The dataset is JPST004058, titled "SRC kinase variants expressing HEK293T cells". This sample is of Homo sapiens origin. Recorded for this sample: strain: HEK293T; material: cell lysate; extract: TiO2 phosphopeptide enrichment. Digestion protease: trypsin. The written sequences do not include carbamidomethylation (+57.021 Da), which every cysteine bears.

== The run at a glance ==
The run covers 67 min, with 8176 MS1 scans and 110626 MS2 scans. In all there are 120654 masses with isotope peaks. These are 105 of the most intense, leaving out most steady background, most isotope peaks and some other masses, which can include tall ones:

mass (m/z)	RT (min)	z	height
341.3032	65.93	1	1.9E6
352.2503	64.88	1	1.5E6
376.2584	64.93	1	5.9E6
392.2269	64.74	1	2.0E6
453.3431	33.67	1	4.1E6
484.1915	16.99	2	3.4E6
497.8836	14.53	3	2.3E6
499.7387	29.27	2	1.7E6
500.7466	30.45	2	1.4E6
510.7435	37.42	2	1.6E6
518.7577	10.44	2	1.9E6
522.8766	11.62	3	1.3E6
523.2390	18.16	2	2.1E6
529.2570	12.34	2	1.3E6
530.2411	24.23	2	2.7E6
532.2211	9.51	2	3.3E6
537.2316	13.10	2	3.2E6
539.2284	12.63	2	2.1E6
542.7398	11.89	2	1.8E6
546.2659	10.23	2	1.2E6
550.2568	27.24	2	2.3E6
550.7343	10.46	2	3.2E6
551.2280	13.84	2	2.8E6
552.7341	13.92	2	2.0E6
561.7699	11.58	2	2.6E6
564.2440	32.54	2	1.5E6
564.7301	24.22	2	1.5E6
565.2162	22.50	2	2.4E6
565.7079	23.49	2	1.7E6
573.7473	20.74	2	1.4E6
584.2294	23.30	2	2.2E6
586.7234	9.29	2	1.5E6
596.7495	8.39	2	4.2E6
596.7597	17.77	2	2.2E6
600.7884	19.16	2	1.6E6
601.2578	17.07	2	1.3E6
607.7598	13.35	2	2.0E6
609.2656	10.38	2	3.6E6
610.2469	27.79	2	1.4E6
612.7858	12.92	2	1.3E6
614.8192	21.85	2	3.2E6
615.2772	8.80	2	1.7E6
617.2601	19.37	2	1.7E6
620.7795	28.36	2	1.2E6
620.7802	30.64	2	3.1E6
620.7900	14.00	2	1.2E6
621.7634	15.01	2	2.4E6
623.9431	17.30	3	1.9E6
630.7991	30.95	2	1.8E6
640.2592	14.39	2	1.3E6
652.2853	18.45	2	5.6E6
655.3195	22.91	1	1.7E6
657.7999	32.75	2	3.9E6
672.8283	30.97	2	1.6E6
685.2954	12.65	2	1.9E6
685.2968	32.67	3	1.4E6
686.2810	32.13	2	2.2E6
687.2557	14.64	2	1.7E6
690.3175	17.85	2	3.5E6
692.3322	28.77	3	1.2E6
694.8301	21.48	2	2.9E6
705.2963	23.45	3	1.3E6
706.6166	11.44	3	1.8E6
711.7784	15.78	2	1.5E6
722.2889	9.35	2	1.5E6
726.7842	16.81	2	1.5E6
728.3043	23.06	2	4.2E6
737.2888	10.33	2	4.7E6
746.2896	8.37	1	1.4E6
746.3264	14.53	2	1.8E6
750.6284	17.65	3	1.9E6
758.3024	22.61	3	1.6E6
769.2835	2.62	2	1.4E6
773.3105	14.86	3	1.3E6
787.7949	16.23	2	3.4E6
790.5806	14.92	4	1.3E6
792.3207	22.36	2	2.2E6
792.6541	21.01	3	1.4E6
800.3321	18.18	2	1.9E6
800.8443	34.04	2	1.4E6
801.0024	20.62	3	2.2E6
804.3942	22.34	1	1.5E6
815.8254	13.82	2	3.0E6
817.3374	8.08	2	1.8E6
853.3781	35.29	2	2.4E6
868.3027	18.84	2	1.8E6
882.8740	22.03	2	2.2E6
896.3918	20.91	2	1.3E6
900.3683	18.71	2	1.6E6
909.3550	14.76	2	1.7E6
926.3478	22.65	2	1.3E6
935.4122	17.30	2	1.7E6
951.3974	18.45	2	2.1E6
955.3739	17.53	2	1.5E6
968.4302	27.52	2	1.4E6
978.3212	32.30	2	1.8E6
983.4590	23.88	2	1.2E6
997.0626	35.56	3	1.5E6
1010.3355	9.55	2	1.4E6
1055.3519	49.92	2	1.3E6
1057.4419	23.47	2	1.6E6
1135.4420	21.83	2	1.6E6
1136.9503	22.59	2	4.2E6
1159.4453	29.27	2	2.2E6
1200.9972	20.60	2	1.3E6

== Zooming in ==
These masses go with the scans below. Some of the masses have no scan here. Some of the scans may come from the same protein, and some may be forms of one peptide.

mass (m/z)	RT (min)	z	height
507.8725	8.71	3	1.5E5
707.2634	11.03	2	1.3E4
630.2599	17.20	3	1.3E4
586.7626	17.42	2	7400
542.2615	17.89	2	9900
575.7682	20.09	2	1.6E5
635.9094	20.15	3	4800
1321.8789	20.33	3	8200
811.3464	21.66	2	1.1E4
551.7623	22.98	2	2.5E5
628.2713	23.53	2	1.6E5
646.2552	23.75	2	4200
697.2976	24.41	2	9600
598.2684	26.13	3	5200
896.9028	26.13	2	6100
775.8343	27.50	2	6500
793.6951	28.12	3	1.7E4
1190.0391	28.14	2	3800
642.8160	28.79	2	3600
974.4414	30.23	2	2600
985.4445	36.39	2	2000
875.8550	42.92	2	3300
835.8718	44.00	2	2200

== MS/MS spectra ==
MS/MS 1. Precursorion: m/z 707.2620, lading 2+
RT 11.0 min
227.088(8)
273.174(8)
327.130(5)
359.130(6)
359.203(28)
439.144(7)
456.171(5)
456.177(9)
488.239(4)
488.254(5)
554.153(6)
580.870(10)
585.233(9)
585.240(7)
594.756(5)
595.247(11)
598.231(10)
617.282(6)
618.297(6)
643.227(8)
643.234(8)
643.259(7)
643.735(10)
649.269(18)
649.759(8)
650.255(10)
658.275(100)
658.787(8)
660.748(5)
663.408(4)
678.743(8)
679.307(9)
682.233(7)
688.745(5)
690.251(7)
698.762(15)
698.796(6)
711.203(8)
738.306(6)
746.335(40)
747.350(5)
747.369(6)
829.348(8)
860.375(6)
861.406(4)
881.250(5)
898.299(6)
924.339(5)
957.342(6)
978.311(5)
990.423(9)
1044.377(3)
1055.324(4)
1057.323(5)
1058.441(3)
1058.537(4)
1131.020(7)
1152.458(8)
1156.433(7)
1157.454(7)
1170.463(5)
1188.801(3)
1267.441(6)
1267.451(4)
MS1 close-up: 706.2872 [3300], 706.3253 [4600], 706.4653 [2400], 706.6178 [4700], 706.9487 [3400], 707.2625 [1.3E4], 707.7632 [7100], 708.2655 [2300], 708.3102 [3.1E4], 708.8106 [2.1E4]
Assignment: GAES(+79.97)ENEEESPR
Posterior probability: 0.99
Competing matches: none
From: Zinc finger protein 629 (ZNF629, Q9UEG4)
Ions assigned: 359.20 y3, 488.24 y4, 617.28 y5, 746.34 y6, 860.38 y7, 1156.43 y9, 643.23 y10++, 678.74 y11++, 554.15 b5, 1055.32 b9, 1058.44 y9-H3PO4, 1267.45 y10-H2O, 327.13 b4-H3PO4, 456.17 b5-H3PO4, 957.34 b9-H3PO4, 1044.38 b10-H3PO4, 658.28 p-H3PO4++, 698.76 p-NH3++, 643.74 y10++ iso1

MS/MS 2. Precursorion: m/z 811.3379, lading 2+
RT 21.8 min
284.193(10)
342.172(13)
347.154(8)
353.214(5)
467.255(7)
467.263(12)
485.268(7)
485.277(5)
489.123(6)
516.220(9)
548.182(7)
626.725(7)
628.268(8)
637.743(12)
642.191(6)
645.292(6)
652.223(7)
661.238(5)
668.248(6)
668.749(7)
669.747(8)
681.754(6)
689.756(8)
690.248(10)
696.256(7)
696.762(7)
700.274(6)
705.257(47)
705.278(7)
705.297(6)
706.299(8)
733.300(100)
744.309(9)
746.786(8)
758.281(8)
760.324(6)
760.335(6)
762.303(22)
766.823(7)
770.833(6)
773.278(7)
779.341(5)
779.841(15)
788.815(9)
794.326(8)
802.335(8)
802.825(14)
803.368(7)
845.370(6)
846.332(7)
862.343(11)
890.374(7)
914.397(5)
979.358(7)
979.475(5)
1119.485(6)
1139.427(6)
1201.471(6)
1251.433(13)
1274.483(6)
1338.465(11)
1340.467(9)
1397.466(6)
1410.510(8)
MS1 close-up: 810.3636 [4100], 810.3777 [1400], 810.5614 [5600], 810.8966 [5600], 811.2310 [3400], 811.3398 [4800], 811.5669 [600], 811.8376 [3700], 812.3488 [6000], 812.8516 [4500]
Assignment: VLASNCDEPM(+15.99)Y(+79.97)VK
Posterior probability: 0.99
Competing matches: none
From: Small ribosomal subunit protein eS12 (RPS12, P25398)
Ions assigned: 733.30 y5, 862.34 y6, 1251.43 y9, 1338.47 y10, 669.75 y10++, 705.26 y11++, 284.19 b3, 485.27 b5, 645.29 b6, 760.34 b7, 661.24 y10-NH3++, 696.26 y11-H2O++, 353.21 b4-H2O, 467.26 b5-H2O, 628.27 b6-NH3, 802.34 p-H2O++, 802.83 p-NH3++, 696.76 y11-H2O++ iso1

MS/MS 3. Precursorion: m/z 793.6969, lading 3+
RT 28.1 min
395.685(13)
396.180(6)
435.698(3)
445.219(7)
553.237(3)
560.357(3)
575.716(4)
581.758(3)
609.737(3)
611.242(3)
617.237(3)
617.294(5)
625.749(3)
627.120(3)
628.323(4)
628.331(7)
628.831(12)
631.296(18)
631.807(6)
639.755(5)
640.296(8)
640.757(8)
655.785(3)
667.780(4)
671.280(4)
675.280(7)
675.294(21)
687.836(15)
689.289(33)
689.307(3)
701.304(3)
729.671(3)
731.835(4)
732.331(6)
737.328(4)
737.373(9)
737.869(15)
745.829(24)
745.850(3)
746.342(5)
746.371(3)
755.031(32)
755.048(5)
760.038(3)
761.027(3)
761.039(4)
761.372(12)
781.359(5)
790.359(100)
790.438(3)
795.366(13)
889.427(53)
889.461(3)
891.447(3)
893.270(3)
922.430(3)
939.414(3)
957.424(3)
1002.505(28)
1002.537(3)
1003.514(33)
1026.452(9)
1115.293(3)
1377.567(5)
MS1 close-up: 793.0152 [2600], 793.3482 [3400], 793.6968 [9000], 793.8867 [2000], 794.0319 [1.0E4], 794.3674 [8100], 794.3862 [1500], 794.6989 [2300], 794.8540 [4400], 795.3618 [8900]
Assignment: NDHLTSTTSS(+79.97)PGVIVPESSENK
Posterior probability: 0.85
Competing matches: another sequence or form - 0.15
From: Geminin (GMNN, O75496)
Ions assigned: 790.36 y7, 395.69 y7++, 889.43 y8, 445.22 y8++, 1002.51 y9, 628.33 y12++, 435.70 b8++, 957.42 b9, 611.24 b11++, 639.76 b12++, 1377.57 b13, 689.29 b13++, 745.83 b14++, 795.37 b15++, 675.29 y6-H2O, 746.34 y14-H2O++, 939.41 b9-H2O, 1026.45 b10-H3PO4, 640.30 b13-H3PO4++, 746.37 b15-H3PO4++, 761.04 p-H3PO4+++, 761.37 p-H3PO4+++ iso1, 1003.51 y9 iso1

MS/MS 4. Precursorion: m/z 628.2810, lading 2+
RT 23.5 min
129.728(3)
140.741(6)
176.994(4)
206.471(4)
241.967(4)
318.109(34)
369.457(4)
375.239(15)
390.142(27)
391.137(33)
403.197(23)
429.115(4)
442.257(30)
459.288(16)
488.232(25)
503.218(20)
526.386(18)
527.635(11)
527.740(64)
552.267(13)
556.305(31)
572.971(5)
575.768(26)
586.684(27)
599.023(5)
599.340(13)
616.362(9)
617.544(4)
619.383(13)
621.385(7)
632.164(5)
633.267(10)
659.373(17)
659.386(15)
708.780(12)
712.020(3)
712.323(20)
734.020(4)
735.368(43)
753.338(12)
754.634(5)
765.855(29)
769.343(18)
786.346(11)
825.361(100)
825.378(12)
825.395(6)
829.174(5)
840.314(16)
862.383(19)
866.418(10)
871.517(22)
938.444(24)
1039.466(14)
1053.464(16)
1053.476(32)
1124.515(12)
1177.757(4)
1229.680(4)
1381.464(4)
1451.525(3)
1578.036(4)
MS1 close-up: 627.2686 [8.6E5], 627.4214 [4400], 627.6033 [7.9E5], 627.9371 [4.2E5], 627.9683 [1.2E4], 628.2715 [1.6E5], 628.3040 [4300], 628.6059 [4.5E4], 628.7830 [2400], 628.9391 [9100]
Assignment: MADIGGHAIY(+79.97)K
Posterior probability: 0.99
Competing matches: none
From: Polyphosphoinositide phosphatase (FIG4, Q92562)
Ions assigned: 390.14 y2, 503.22 y3, 825.36 y7, 938.44 y8, 1053.48 y9, 1124.52 y10, 318.11 b3, 753.34 b8, 866.42 b9

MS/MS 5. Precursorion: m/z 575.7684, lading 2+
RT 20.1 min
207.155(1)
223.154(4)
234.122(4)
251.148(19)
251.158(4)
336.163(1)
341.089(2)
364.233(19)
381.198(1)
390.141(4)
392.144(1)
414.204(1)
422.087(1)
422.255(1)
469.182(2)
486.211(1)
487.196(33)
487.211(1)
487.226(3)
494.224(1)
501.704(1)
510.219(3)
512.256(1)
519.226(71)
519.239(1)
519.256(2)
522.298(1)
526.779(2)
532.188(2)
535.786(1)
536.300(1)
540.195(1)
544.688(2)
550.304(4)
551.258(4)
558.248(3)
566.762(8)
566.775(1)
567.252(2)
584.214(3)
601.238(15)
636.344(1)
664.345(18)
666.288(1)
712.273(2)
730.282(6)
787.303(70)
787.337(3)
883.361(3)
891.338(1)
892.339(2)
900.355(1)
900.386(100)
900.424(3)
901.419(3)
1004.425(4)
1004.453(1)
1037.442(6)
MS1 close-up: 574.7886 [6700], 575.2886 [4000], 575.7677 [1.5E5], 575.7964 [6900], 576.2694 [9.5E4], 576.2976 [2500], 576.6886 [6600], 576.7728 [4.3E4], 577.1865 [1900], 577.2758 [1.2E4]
Assignment: IHIGENPY(+79.97)K
Posterior probability: 0.99
Competing matches: none
From: Zinc finger protein 629 (ZNF629, Q9UEG4)
Ions assigned: 390.14 y2, 487.20 y3, 601.24 y4, 730.28 y5, 787.30 y6, 900.39 y7, 1037.44 y8, 519.23 y8++, 251.15 b2, 364.23 b3, 550.30 b5, 664.35 b6, 381.20 b7++, 1004.43 b8, 469.18 y3-H2O, 584.21 y4-NH3, 712.27 y5-H2O, 883.36 y7-NH3, 510.22 y8-H2O++, 223.15 a2, 636.34 a6, 526.78 p-H3PO4++, 566.76 p-H2O++, 567.25 p-NH3++, 341.09 int. PY(+79.97)

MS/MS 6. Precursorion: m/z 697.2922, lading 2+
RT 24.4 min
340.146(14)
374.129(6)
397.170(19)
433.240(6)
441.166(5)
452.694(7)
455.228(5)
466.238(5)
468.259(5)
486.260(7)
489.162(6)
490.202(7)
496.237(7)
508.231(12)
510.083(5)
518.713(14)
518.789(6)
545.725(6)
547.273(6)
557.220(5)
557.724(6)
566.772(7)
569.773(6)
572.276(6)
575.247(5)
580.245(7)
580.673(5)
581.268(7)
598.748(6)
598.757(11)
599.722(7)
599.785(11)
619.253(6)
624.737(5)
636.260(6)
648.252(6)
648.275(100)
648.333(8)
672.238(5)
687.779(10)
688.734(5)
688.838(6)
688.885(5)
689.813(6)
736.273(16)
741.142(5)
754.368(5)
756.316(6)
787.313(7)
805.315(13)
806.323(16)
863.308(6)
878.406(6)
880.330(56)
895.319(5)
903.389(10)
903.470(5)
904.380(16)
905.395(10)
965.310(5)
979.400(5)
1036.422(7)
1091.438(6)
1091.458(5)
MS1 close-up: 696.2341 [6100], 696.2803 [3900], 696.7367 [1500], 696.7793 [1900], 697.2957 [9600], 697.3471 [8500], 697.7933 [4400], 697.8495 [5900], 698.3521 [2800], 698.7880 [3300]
Assignment: EDIGVGSY(+79.97)SVCK
Posterior probability: 0.90
Competing matches: none
From: Ribosomal protein S6 kinase alpha-3 (RPS6KA3, P51812) (or a close relative)
Ions assigned: 736.27 y5, 880.33 y7, 979.40 y8, 490.20 y8++, 1036.42 y9, 518.71 y9++, 575.25 y10++, 863.31 y7-NH3, 340.15 b3-H2O, 397.17 b4-H2O, 496.24 b5-H2O

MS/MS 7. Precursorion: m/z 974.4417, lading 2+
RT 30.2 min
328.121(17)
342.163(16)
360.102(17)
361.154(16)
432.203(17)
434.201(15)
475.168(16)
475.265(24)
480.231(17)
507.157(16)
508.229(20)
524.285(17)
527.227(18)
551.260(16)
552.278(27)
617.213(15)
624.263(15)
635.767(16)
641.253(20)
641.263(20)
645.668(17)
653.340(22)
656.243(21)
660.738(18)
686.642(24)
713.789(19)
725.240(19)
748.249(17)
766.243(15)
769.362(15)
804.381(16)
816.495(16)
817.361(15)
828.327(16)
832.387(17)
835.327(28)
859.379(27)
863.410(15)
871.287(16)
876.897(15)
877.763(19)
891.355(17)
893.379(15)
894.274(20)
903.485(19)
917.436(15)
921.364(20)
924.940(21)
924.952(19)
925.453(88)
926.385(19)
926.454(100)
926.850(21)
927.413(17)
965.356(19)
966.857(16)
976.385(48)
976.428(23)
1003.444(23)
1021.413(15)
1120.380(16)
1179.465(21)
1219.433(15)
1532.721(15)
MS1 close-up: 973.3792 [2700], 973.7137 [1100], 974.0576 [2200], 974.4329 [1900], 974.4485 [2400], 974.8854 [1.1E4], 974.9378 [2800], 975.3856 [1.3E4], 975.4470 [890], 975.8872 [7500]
Assignment: LENVSQLS(+79.97)LDKS(+79.97)PTEK
Posterior probability: 0.40
Competing matches: LENVSQLS(+79.97)LDKSPT(+79.97)EK - 0.10; LENVS(+79.97)QLSLDKS(+79.97)PTEK - 0.05; another sequence or form - 0.45
Too few site-determining ions to place the modification firmly.
From: Poly(ADP-ribose) glycohydrolase (PARG, Q86W56), if the peptide is right
Ions assigned under the best match: 641.25 y5, 769.36 y6, 804.38 y14-H3PO4++, 925.45 p-H3PO4++

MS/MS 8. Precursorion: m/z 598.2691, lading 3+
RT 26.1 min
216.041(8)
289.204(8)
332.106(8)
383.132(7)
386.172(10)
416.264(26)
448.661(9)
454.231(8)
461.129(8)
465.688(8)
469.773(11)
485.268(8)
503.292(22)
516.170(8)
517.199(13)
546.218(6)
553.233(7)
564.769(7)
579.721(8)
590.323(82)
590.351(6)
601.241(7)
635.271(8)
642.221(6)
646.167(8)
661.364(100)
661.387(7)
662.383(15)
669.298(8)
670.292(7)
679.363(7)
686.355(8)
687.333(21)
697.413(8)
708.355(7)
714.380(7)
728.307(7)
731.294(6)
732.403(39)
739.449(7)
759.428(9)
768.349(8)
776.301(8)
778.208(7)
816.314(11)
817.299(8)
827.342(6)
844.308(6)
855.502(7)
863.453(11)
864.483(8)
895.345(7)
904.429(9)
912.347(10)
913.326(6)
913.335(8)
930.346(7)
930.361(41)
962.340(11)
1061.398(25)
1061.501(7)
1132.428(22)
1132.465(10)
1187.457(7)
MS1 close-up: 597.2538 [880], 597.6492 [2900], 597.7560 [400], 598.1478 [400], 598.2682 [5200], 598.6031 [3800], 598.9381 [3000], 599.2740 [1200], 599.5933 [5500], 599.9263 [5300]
Assignment: NKLESDY(+79.97)MAASSQLR
Posterior probability: 0.99
Competing matches: none
From: Structural maintenance of chromosomes protein 5 (SMC5, Q8IY18)
Ions assigned: 416.26 y3, 503.29 y4, 590.32 y5, 661.36 y6, 732.40 y7, 863.45 y8, 485.27 b4, 687.33 b6, 930.36 b7, 465.69 b7++, 1061.40 b8, 1132.43 b9, 714.38 y7-H2O, 670.29 b6-NH3, 912.35 b7-H2O, 913.34 b7-NH3, 216.04 imm(Y(ph))

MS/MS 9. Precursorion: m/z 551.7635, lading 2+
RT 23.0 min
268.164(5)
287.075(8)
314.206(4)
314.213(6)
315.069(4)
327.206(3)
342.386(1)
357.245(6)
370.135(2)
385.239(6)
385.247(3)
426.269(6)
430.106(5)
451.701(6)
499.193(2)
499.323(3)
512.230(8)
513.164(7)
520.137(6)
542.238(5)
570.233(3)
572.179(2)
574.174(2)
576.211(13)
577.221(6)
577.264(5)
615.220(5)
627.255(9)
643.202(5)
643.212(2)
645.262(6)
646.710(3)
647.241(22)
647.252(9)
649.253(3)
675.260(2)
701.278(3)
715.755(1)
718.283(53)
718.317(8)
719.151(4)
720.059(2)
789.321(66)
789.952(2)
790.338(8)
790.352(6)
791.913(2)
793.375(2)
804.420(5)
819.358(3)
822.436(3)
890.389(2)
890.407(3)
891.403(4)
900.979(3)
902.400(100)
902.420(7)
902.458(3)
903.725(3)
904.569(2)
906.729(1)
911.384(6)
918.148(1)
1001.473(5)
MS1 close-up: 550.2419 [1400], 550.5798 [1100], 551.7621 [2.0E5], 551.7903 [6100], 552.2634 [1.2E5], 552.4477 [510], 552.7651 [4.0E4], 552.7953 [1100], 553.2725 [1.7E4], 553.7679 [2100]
Assignment: TVLAAAY(+79.97)GEK
Posterior probability: 0.99
Competing matches: none
From: HEAT repeat-containing protein 1 (HEATR1, Q9H583)
Ions assigned: 576.21 y4, 647.24 y5, 718.28 y6, 789.32 y7, 902.40 y8, 451.70 y8++, 1001.47 y9, 314.21 b3, 385.25 b4, 327.21 int. LAAA

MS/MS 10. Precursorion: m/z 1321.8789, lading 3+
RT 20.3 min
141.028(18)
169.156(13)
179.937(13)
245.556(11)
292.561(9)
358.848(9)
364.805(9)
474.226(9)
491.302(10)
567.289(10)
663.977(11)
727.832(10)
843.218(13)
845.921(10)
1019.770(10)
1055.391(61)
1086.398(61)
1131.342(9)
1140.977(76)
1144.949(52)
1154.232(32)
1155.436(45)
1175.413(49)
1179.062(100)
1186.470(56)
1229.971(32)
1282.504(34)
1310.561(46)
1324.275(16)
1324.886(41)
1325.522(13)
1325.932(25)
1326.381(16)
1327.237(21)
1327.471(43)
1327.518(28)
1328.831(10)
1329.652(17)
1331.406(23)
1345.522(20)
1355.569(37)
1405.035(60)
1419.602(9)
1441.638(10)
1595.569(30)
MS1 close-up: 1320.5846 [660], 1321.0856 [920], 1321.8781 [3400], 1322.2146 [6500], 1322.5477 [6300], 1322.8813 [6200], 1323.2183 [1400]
Assignment: no reliable match

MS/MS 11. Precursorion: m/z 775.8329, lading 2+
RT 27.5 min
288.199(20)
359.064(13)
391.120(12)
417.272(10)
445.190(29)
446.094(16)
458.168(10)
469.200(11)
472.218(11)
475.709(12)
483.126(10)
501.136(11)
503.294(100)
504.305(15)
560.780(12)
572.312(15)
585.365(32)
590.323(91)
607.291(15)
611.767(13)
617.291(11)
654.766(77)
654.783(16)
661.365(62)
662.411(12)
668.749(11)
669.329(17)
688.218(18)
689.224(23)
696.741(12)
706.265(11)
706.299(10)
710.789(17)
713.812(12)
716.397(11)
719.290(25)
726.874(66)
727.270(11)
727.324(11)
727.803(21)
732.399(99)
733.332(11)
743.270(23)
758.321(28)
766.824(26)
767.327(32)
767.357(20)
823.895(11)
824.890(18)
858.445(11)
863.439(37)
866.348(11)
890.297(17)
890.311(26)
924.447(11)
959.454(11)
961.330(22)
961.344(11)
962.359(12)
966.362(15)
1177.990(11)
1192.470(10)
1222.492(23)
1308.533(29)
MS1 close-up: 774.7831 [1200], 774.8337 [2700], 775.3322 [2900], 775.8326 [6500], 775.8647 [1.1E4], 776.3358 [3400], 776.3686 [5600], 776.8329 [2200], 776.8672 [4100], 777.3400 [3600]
Against scan 8, the neutral mass is about 242.13 Da lighter. Shared peaks include that scan's y4, y5, y6, y7 and y8. Shifted by that mass: that scan's b6 to 445.19 (b4 here), b7 to 688.22 (b5 here), b9 to 890.30 (b7 here).
Assignment: LESDY(+79.97)MAASSQLR
Posterior probability: 0.98
Competing matches: none
From: Structural maintenance of chromosomes protein 5 (SMC5, Q8IY18)
Ions assigned: 288.20 y2, 503.29 y4, 590.32 y5, 661.37 y6, 732.40 y7, 863.44 y8, 1308.53 y11, 654.77 y11++, 719.29 y12++, 445.19 b4, 688.22 b5, 890.30 b7, 961.34 b8, 572.31 y5-H2O, 766.82 p-H2O++, 767.33 p-NH3++, 359.06 int. DY(+79.97), 446.09 int. SDY(+79.97)

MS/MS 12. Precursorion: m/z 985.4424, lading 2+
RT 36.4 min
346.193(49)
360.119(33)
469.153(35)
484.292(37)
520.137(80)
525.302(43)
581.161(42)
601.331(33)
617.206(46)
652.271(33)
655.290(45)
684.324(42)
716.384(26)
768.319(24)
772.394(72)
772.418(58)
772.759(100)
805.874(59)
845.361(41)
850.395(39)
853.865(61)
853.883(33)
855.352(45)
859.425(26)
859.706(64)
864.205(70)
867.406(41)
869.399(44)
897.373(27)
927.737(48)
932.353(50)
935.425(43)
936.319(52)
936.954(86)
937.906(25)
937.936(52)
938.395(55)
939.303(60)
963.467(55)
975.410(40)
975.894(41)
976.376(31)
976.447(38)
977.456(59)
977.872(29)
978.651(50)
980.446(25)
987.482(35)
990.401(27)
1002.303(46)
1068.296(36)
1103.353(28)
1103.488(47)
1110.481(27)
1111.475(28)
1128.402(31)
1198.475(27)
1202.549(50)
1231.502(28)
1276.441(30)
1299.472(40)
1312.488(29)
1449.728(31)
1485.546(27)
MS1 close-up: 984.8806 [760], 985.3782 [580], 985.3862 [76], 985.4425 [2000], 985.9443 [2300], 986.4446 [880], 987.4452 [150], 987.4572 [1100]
Assignment: PSNILY(+79.97)VDESGNPESIR
Posterior probability: 0.70
Competing matches: another sequence or form - 0.30
From: Ribosomal protein S6 kinase alpha-3 (RPS6KA3, P51812), if the peptide is right
Ions assigned: 601.33 y5, 772.39 y7, 859.43 y8, 1103.49 y10, 1202.55 y11, 525.30 b5, 768.32 b6, 867.41 b7, 1111.48 b9, 976.45 p-H2O++

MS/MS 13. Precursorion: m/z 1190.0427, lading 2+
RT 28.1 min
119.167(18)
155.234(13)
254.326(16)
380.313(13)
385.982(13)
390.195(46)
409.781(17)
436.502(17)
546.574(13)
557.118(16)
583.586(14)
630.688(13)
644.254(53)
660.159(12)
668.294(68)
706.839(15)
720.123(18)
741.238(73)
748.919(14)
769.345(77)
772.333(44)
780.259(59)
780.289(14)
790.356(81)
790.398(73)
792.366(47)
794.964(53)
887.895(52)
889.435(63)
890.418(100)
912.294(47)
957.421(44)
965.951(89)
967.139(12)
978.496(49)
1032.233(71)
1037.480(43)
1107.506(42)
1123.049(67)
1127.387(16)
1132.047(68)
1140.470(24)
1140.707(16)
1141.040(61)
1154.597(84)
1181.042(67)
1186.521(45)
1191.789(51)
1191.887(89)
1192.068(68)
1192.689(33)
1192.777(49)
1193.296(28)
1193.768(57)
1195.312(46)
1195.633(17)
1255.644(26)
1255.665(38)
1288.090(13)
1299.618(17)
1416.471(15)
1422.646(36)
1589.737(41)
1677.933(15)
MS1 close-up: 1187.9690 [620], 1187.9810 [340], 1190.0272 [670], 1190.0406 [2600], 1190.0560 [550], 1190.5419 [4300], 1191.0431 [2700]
The same neutral mass as scan 3, in a different charge state and at about the same time. Recurring here: that scan's b9, y7 and y8.
Assignment: NDHLTSTTSS(+79.97)PGVIVPESSENK
Posterior probability: 0.75
Competing matches: NDHLTSTTS(+79.97)SPGVIVPESSENK - 0.05; another sequence or form - 0.20
Too few site-determining ions to place the modification firmly.
From: Geminin (GMNN, O75496)
Ions assigned under the best match: 390.20 y3, 790.36 y7, 889.44 y8, 1255.64 y12, 1422.65 y13, 668.29 b6, 769.35 b7, 957.42 b9, 1589.74 b15, 772.33 y7-H2O, 1141.04 p-H3PO4++, 1181.04 p-H2O++, 644.25 int. PESSEN

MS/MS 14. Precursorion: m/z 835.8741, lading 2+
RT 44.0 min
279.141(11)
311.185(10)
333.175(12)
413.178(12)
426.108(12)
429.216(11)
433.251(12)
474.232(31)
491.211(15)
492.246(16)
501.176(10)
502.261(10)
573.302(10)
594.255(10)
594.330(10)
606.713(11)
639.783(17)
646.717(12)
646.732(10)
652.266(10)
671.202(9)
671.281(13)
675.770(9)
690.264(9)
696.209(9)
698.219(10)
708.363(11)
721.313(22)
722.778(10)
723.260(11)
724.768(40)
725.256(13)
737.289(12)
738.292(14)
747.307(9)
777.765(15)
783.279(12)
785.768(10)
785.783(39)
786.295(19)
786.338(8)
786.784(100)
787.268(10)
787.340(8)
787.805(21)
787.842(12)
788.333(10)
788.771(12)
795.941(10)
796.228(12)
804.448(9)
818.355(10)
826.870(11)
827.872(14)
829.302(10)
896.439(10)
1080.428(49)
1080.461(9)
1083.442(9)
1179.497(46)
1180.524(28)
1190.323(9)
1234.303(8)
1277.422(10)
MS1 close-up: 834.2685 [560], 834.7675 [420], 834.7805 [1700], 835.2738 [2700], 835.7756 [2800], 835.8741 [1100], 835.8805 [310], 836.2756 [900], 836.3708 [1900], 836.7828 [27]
Assignment: GTAYVVY(+79.97)EDIFDAK
Posterior probability: 0.90
Competing matches: none
From: Splicing factor 3B subunit 6 (SF3B6, Q9Y3B4)
Ions assigned: 333.18 y3, 708.36 y6, 1080.43 y8, 1179.50 y9, 639.78 y10++, 721.31 y11++, 492.25 b5, 474.23 b5-H2O, 573.30 b6-H2O, 826.87 p-H2O++, 491.21 int. DIFD

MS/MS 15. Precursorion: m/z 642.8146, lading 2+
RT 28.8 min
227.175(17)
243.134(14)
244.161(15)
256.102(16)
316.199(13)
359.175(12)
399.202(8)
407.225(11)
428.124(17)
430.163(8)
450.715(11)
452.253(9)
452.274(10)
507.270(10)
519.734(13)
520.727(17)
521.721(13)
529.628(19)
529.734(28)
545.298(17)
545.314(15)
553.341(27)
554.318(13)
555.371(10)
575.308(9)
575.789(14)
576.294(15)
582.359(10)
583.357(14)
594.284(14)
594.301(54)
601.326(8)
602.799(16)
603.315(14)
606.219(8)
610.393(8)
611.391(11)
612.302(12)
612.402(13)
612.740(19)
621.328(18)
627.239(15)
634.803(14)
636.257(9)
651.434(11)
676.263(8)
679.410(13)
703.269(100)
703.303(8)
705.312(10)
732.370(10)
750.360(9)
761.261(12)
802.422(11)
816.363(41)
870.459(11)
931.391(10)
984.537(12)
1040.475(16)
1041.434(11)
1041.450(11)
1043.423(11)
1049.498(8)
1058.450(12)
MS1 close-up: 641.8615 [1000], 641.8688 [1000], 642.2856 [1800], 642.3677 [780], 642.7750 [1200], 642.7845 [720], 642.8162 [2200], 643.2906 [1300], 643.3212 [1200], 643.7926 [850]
Assignment: LLQNLPY(+79.97)SEK
Posterior probability: 0.90
Competing matches: none
From: Structural maintenance of chromosomes protein 5 (SMC5, Q8IY18)
Ions assigned: 606.22 y4, 703.27 y5, 816.36 y6, 1058.45 y8, 529.73 y8++, 227.18 b2, 582.36 b5, 679.41 b6, 1041.43 y8-NH3, 520.73 y8-H2O++, 452.25 b4-NH3, 428.12 int. PY(+79.97)S

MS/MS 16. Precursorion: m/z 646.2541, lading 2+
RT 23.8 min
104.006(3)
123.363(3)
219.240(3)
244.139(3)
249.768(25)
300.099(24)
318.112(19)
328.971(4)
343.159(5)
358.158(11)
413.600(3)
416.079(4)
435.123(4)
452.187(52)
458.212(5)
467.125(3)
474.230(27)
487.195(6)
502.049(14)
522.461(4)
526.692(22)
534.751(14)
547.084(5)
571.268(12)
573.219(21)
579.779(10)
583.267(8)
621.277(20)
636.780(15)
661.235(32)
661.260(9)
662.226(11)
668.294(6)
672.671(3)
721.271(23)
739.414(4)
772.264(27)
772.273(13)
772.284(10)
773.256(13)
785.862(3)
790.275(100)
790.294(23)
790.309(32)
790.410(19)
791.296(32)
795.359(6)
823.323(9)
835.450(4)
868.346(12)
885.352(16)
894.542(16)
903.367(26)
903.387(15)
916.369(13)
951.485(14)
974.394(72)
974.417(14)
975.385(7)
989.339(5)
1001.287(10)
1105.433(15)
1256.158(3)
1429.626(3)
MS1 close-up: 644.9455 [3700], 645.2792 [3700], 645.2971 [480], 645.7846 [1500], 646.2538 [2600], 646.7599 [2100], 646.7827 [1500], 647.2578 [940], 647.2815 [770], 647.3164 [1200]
Assignment: EGMALEDY(+79.97)QR
Posterior probability: 0.99
Competing matches: none
From: mRNA export factor GLE1 (GLE1, Q53GS7)
Ions assigned: 661.24 y4, 790.28 y5, 903.37 y6, 452.19 y6++, 974.39 y7, 1105.43 y8, 318.11 b3, 989.34 b8, 772.26 y5-H2O, 773.26 y5-NH3, 885.35 y6-H2O, 573.22 y9-NH3++, 300.10 b3-H2O, 358.16 int. LED

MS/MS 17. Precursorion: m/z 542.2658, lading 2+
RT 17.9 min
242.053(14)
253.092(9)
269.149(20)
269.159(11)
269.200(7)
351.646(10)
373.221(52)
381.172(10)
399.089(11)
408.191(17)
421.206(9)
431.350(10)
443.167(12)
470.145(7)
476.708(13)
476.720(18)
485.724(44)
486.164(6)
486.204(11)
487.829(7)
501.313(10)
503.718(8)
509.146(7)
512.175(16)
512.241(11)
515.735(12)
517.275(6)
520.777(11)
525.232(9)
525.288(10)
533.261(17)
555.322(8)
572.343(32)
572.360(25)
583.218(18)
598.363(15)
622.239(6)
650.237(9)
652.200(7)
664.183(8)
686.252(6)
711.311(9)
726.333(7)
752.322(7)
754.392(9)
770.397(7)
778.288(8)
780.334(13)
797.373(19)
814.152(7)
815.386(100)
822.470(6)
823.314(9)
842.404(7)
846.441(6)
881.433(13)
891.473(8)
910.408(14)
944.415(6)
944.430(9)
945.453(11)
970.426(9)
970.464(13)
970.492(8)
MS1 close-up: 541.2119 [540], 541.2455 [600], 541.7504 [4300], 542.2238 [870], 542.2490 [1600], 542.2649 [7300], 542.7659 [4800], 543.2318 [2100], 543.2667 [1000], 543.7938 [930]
Assignment: (+42.01)-AKS(+79.97)SSLNVR
Posterior probability: 0.45
Competing matches: (+42.01)-AKSS(+79.97)SLNVR - 0.25; (+42.01)-AKSSS(+79.97)LNVR - 0.10; another sequence or form - 0.20
Too few site-determining ions to place the modification firmly.
From: RasGAP-activating-like protein 1 (RASAL1, O95294), if the peptide is right
Ions assigned under the best match: 501.31 y4, 970.46 y8, 583.22 b5, 533.26 p-H2O++

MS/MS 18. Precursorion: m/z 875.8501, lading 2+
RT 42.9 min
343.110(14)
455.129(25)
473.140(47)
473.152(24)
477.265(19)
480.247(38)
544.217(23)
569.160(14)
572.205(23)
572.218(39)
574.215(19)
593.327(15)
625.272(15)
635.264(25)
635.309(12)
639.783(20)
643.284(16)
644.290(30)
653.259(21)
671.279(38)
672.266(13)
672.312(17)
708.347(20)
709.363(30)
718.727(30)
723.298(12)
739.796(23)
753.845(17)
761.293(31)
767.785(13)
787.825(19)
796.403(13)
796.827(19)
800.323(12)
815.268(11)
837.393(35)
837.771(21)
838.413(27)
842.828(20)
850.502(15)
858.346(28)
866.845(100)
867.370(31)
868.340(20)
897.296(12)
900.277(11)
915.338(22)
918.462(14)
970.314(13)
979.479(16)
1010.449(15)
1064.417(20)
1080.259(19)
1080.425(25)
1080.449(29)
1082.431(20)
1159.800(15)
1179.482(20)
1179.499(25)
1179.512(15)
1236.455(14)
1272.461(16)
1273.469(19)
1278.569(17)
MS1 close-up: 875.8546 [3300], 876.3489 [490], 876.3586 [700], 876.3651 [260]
Relative to scan 14, this peptide measures about 79.95 Da heavier. Recurring here: scan 14's y6, y8, y9 and y10++. Shifted by that mass, divided by the ion's charge: scan 14's b5 to 572.21, y11++ to 761.29.
Assignment: GTAY(+79.97)VVY(+79.97)EDIFDAK
Posterior probability: 0.90
Competing matches: none
From: Splicing factor 3B subunit 6 (SF3B6, Q9Y3B4)
Ions assigned: 480.25 y4, 593.33 y5, 708.35 y6, 837.39 y7, 1080.43 y8, 1179.50 y9, 1278.57 y10, 639.78 y10++, 761.29 y11++, 796.83 y12++, 473.14 b4, 572.21 b5, 671.28 b6, 787.83 y12-H2O++, 455.13 b4-H2O, 653.26 b6-H2O, 544.22 a5, 643.28 a6, 866.85 p-H2O++

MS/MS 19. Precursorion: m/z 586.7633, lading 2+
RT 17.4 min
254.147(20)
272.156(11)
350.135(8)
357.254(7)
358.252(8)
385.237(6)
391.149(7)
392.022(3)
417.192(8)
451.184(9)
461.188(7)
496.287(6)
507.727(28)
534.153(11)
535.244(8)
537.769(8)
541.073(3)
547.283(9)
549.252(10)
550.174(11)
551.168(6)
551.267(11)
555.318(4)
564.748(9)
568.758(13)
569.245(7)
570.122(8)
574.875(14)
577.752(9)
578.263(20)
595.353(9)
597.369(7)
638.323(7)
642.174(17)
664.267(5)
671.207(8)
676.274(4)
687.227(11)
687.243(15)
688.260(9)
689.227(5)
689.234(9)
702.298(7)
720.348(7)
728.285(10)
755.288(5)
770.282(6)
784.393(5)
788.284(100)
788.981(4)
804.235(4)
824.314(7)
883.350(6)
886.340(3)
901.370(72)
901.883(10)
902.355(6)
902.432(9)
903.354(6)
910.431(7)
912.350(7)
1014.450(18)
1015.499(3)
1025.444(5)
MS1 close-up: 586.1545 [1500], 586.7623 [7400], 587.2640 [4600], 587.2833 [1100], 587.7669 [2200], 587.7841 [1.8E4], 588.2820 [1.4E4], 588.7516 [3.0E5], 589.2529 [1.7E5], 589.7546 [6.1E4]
Assignment: GTLITHCY(+79.97)K
Posterior probability: 0.99
Competing matches: none
From: HEAT repeat-containing protein 1 (HEATR1, Q9H583)
Ions assigned: 550.17 y3, 687.23 y4, 788.28 y5, 901.37 y6, 451.18 y6++, 1014.45 y7, 507.73 y7++, 272.16 b3, 385.24 b4, 770.28 y5-H2O, 883.35 y6-H2O, 549.25 y8-H2O++, 254.15 b3-H2O, 537.77 p-H3PO4++, 577.75 p-H2O++, 642.17 int. THCY(+79.97)

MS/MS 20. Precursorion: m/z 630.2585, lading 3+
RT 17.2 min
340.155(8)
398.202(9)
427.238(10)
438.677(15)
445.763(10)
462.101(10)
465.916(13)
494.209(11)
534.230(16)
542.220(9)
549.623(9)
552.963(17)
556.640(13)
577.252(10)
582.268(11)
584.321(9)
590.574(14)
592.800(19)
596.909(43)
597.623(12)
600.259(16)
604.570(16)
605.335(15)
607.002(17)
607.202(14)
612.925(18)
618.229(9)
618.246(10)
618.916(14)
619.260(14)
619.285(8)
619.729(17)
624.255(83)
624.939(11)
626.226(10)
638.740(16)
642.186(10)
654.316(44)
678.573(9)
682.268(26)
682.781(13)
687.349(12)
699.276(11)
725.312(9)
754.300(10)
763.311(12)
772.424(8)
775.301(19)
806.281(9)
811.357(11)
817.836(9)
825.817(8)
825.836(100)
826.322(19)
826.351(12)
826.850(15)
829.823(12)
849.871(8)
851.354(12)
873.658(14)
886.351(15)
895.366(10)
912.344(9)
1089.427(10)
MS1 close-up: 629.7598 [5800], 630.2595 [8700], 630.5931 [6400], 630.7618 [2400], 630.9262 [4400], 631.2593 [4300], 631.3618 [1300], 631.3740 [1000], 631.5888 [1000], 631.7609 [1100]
Assignment: THTGEKPY(+79.97)ECLECGK
Posterior probability: 0.50
Competing matches: THTGEKPY(+79.97)ECIECGK - 0.05; another sequence or form - 0.45
I/L variants: identical fragment masses.
From: Zinc finger protein 629 (ZNF629, Q9UEG4) (or a close relative), if the peptide is right
Ions assigned under the best match: 895.37 y7, 618.23 y9++, 682.27 y10++, 775.30 y12++, 825.84 y13++, 340.16 b3, 654.32 b6, 763.31 b12++, 754.30 b12-H2O++, 624.26 p-H2O+++

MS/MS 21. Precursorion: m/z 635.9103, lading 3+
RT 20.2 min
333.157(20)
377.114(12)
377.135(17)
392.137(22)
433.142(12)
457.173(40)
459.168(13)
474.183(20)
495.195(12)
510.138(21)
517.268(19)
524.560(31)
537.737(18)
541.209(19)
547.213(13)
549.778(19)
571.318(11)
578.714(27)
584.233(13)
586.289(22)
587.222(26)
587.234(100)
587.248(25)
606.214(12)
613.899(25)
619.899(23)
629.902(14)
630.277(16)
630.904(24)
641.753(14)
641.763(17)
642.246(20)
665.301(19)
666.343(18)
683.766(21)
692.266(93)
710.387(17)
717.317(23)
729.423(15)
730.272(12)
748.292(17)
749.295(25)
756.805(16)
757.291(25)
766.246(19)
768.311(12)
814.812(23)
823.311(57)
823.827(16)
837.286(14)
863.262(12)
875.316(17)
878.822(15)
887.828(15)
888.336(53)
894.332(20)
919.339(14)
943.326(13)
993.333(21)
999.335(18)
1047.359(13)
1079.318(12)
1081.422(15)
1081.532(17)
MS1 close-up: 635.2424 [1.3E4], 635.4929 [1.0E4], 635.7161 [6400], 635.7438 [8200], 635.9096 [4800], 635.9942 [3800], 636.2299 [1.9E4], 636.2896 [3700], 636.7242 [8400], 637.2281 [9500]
Assignment: MEDFTDSAY(+79.97)TSHEHR
Posterior probability: 0.90
Competing matches: none
From: Alpha-catulin (CTNNAL1, Q9UBT7)
Ions assigned: 665.30 y5, 333.16 y5++, 584.23 y9++, 641.75 y10++, 692.27 y11++, 823.31 y13++, 887.83 y14++, 683.77 y11-NH3++, 756.81 y12-H2O++, 757.29 y12-NH3++, 814.81 y13-NH3++, 878.82 y14-H2O++, 606.21 b5-H2O, 629.90 p-H2O+++

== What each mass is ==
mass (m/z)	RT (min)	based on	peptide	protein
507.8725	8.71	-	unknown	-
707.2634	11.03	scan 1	GAES(+79.97)ENEEESPR	ZNF629
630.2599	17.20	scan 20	THTGEKPY(+79.97)ECLECGK (uncertain)	ZNF629 (or a close relative), if the peptide is right
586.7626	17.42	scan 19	GTLITHCY(+79.97)K	HEATR1
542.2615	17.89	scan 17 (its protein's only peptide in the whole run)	(+42.01)-AKS(+79.97)SSLNVR (only a guess)	RASAL1, if the peptide is right (rests on one peptide)
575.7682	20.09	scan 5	IHIGENPY(+79.97)K	ZNF629
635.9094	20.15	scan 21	MEDFTDSAY(+79.97)TSHEHR	CTNNAL1
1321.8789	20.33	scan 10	unknown	-
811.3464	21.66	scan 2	VLASNCDEPM(+15.99)Y(+79.97)VK	RPS12
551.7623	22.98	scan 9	TVLAAAY(+79.97)GEK	HEATR1
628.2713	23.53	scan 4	MADIGGHAIY(+79.97)K	FIG4
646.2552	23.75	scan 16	EGMALEDY(+79.97)QR	GLE1
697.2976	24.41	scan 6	EDIGVGSY(+79.97)SVCK	RPS6KA3 (or a close relative)
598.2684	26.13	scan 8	NKLESDY(+79.97)MAASSQLR	SMC5
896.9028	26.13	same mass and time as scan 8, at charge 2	NKLESDY(+79.97)MAASSQLR	SMC5
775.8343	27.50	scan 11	LESDY(+79.97)MAASSQLR	SMC5
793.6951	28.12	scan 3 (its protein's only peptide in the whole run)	NDHLTSTTSS(+79.97)PGVIVPESSENK	GMNN (rests on one peptide)
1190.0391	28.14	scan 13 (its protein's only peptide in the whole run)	NDHLTSTTSS(+79.97)PGVIVPESSENK (site uncertain)	GMNN (rests on one peptide)
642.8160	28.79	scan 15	LLQNLPY(+79.97)SEK	SMC5
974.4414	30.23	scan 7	LENVSQLS(+79.97)LDKS(+79.97)PTEK (only a guess)	PARG, if the peptide is right
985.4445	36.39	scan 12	PSNILY(+79.97)VDESGNPESIR (uncertain)	RPS6KA3, if the peptide is right
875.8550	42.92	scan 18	GTAY(+79.97)VVY(+79.97)EDIFDAK	SF3B6
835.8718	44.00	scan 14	GTAYVVY(+79.97)EDIFDAK	SF3B6

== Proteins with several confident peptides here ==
- Scans 1 and 5: 2 peptides of Zinc finger protein 629 (ZNF629, Q9UEG4). These scans cover residues 25-36 and 590-598 of its 869 residues. Scan 20 may belong here too.
- Scans 8, 11 and 15: 3 peptides of Structural maintenance of chromosomes protein 5 (SMC5, Q8IY18). These scans cover residues 782-796 and 1056-1065 of its 1101 residues.
- Scans 9 and 19: 2 peptides of HEAT repeat-containing protein 1 (HEATR1, Q9H583). These scans cover residues 176-184 and 1427-1436 of its 2144 residues.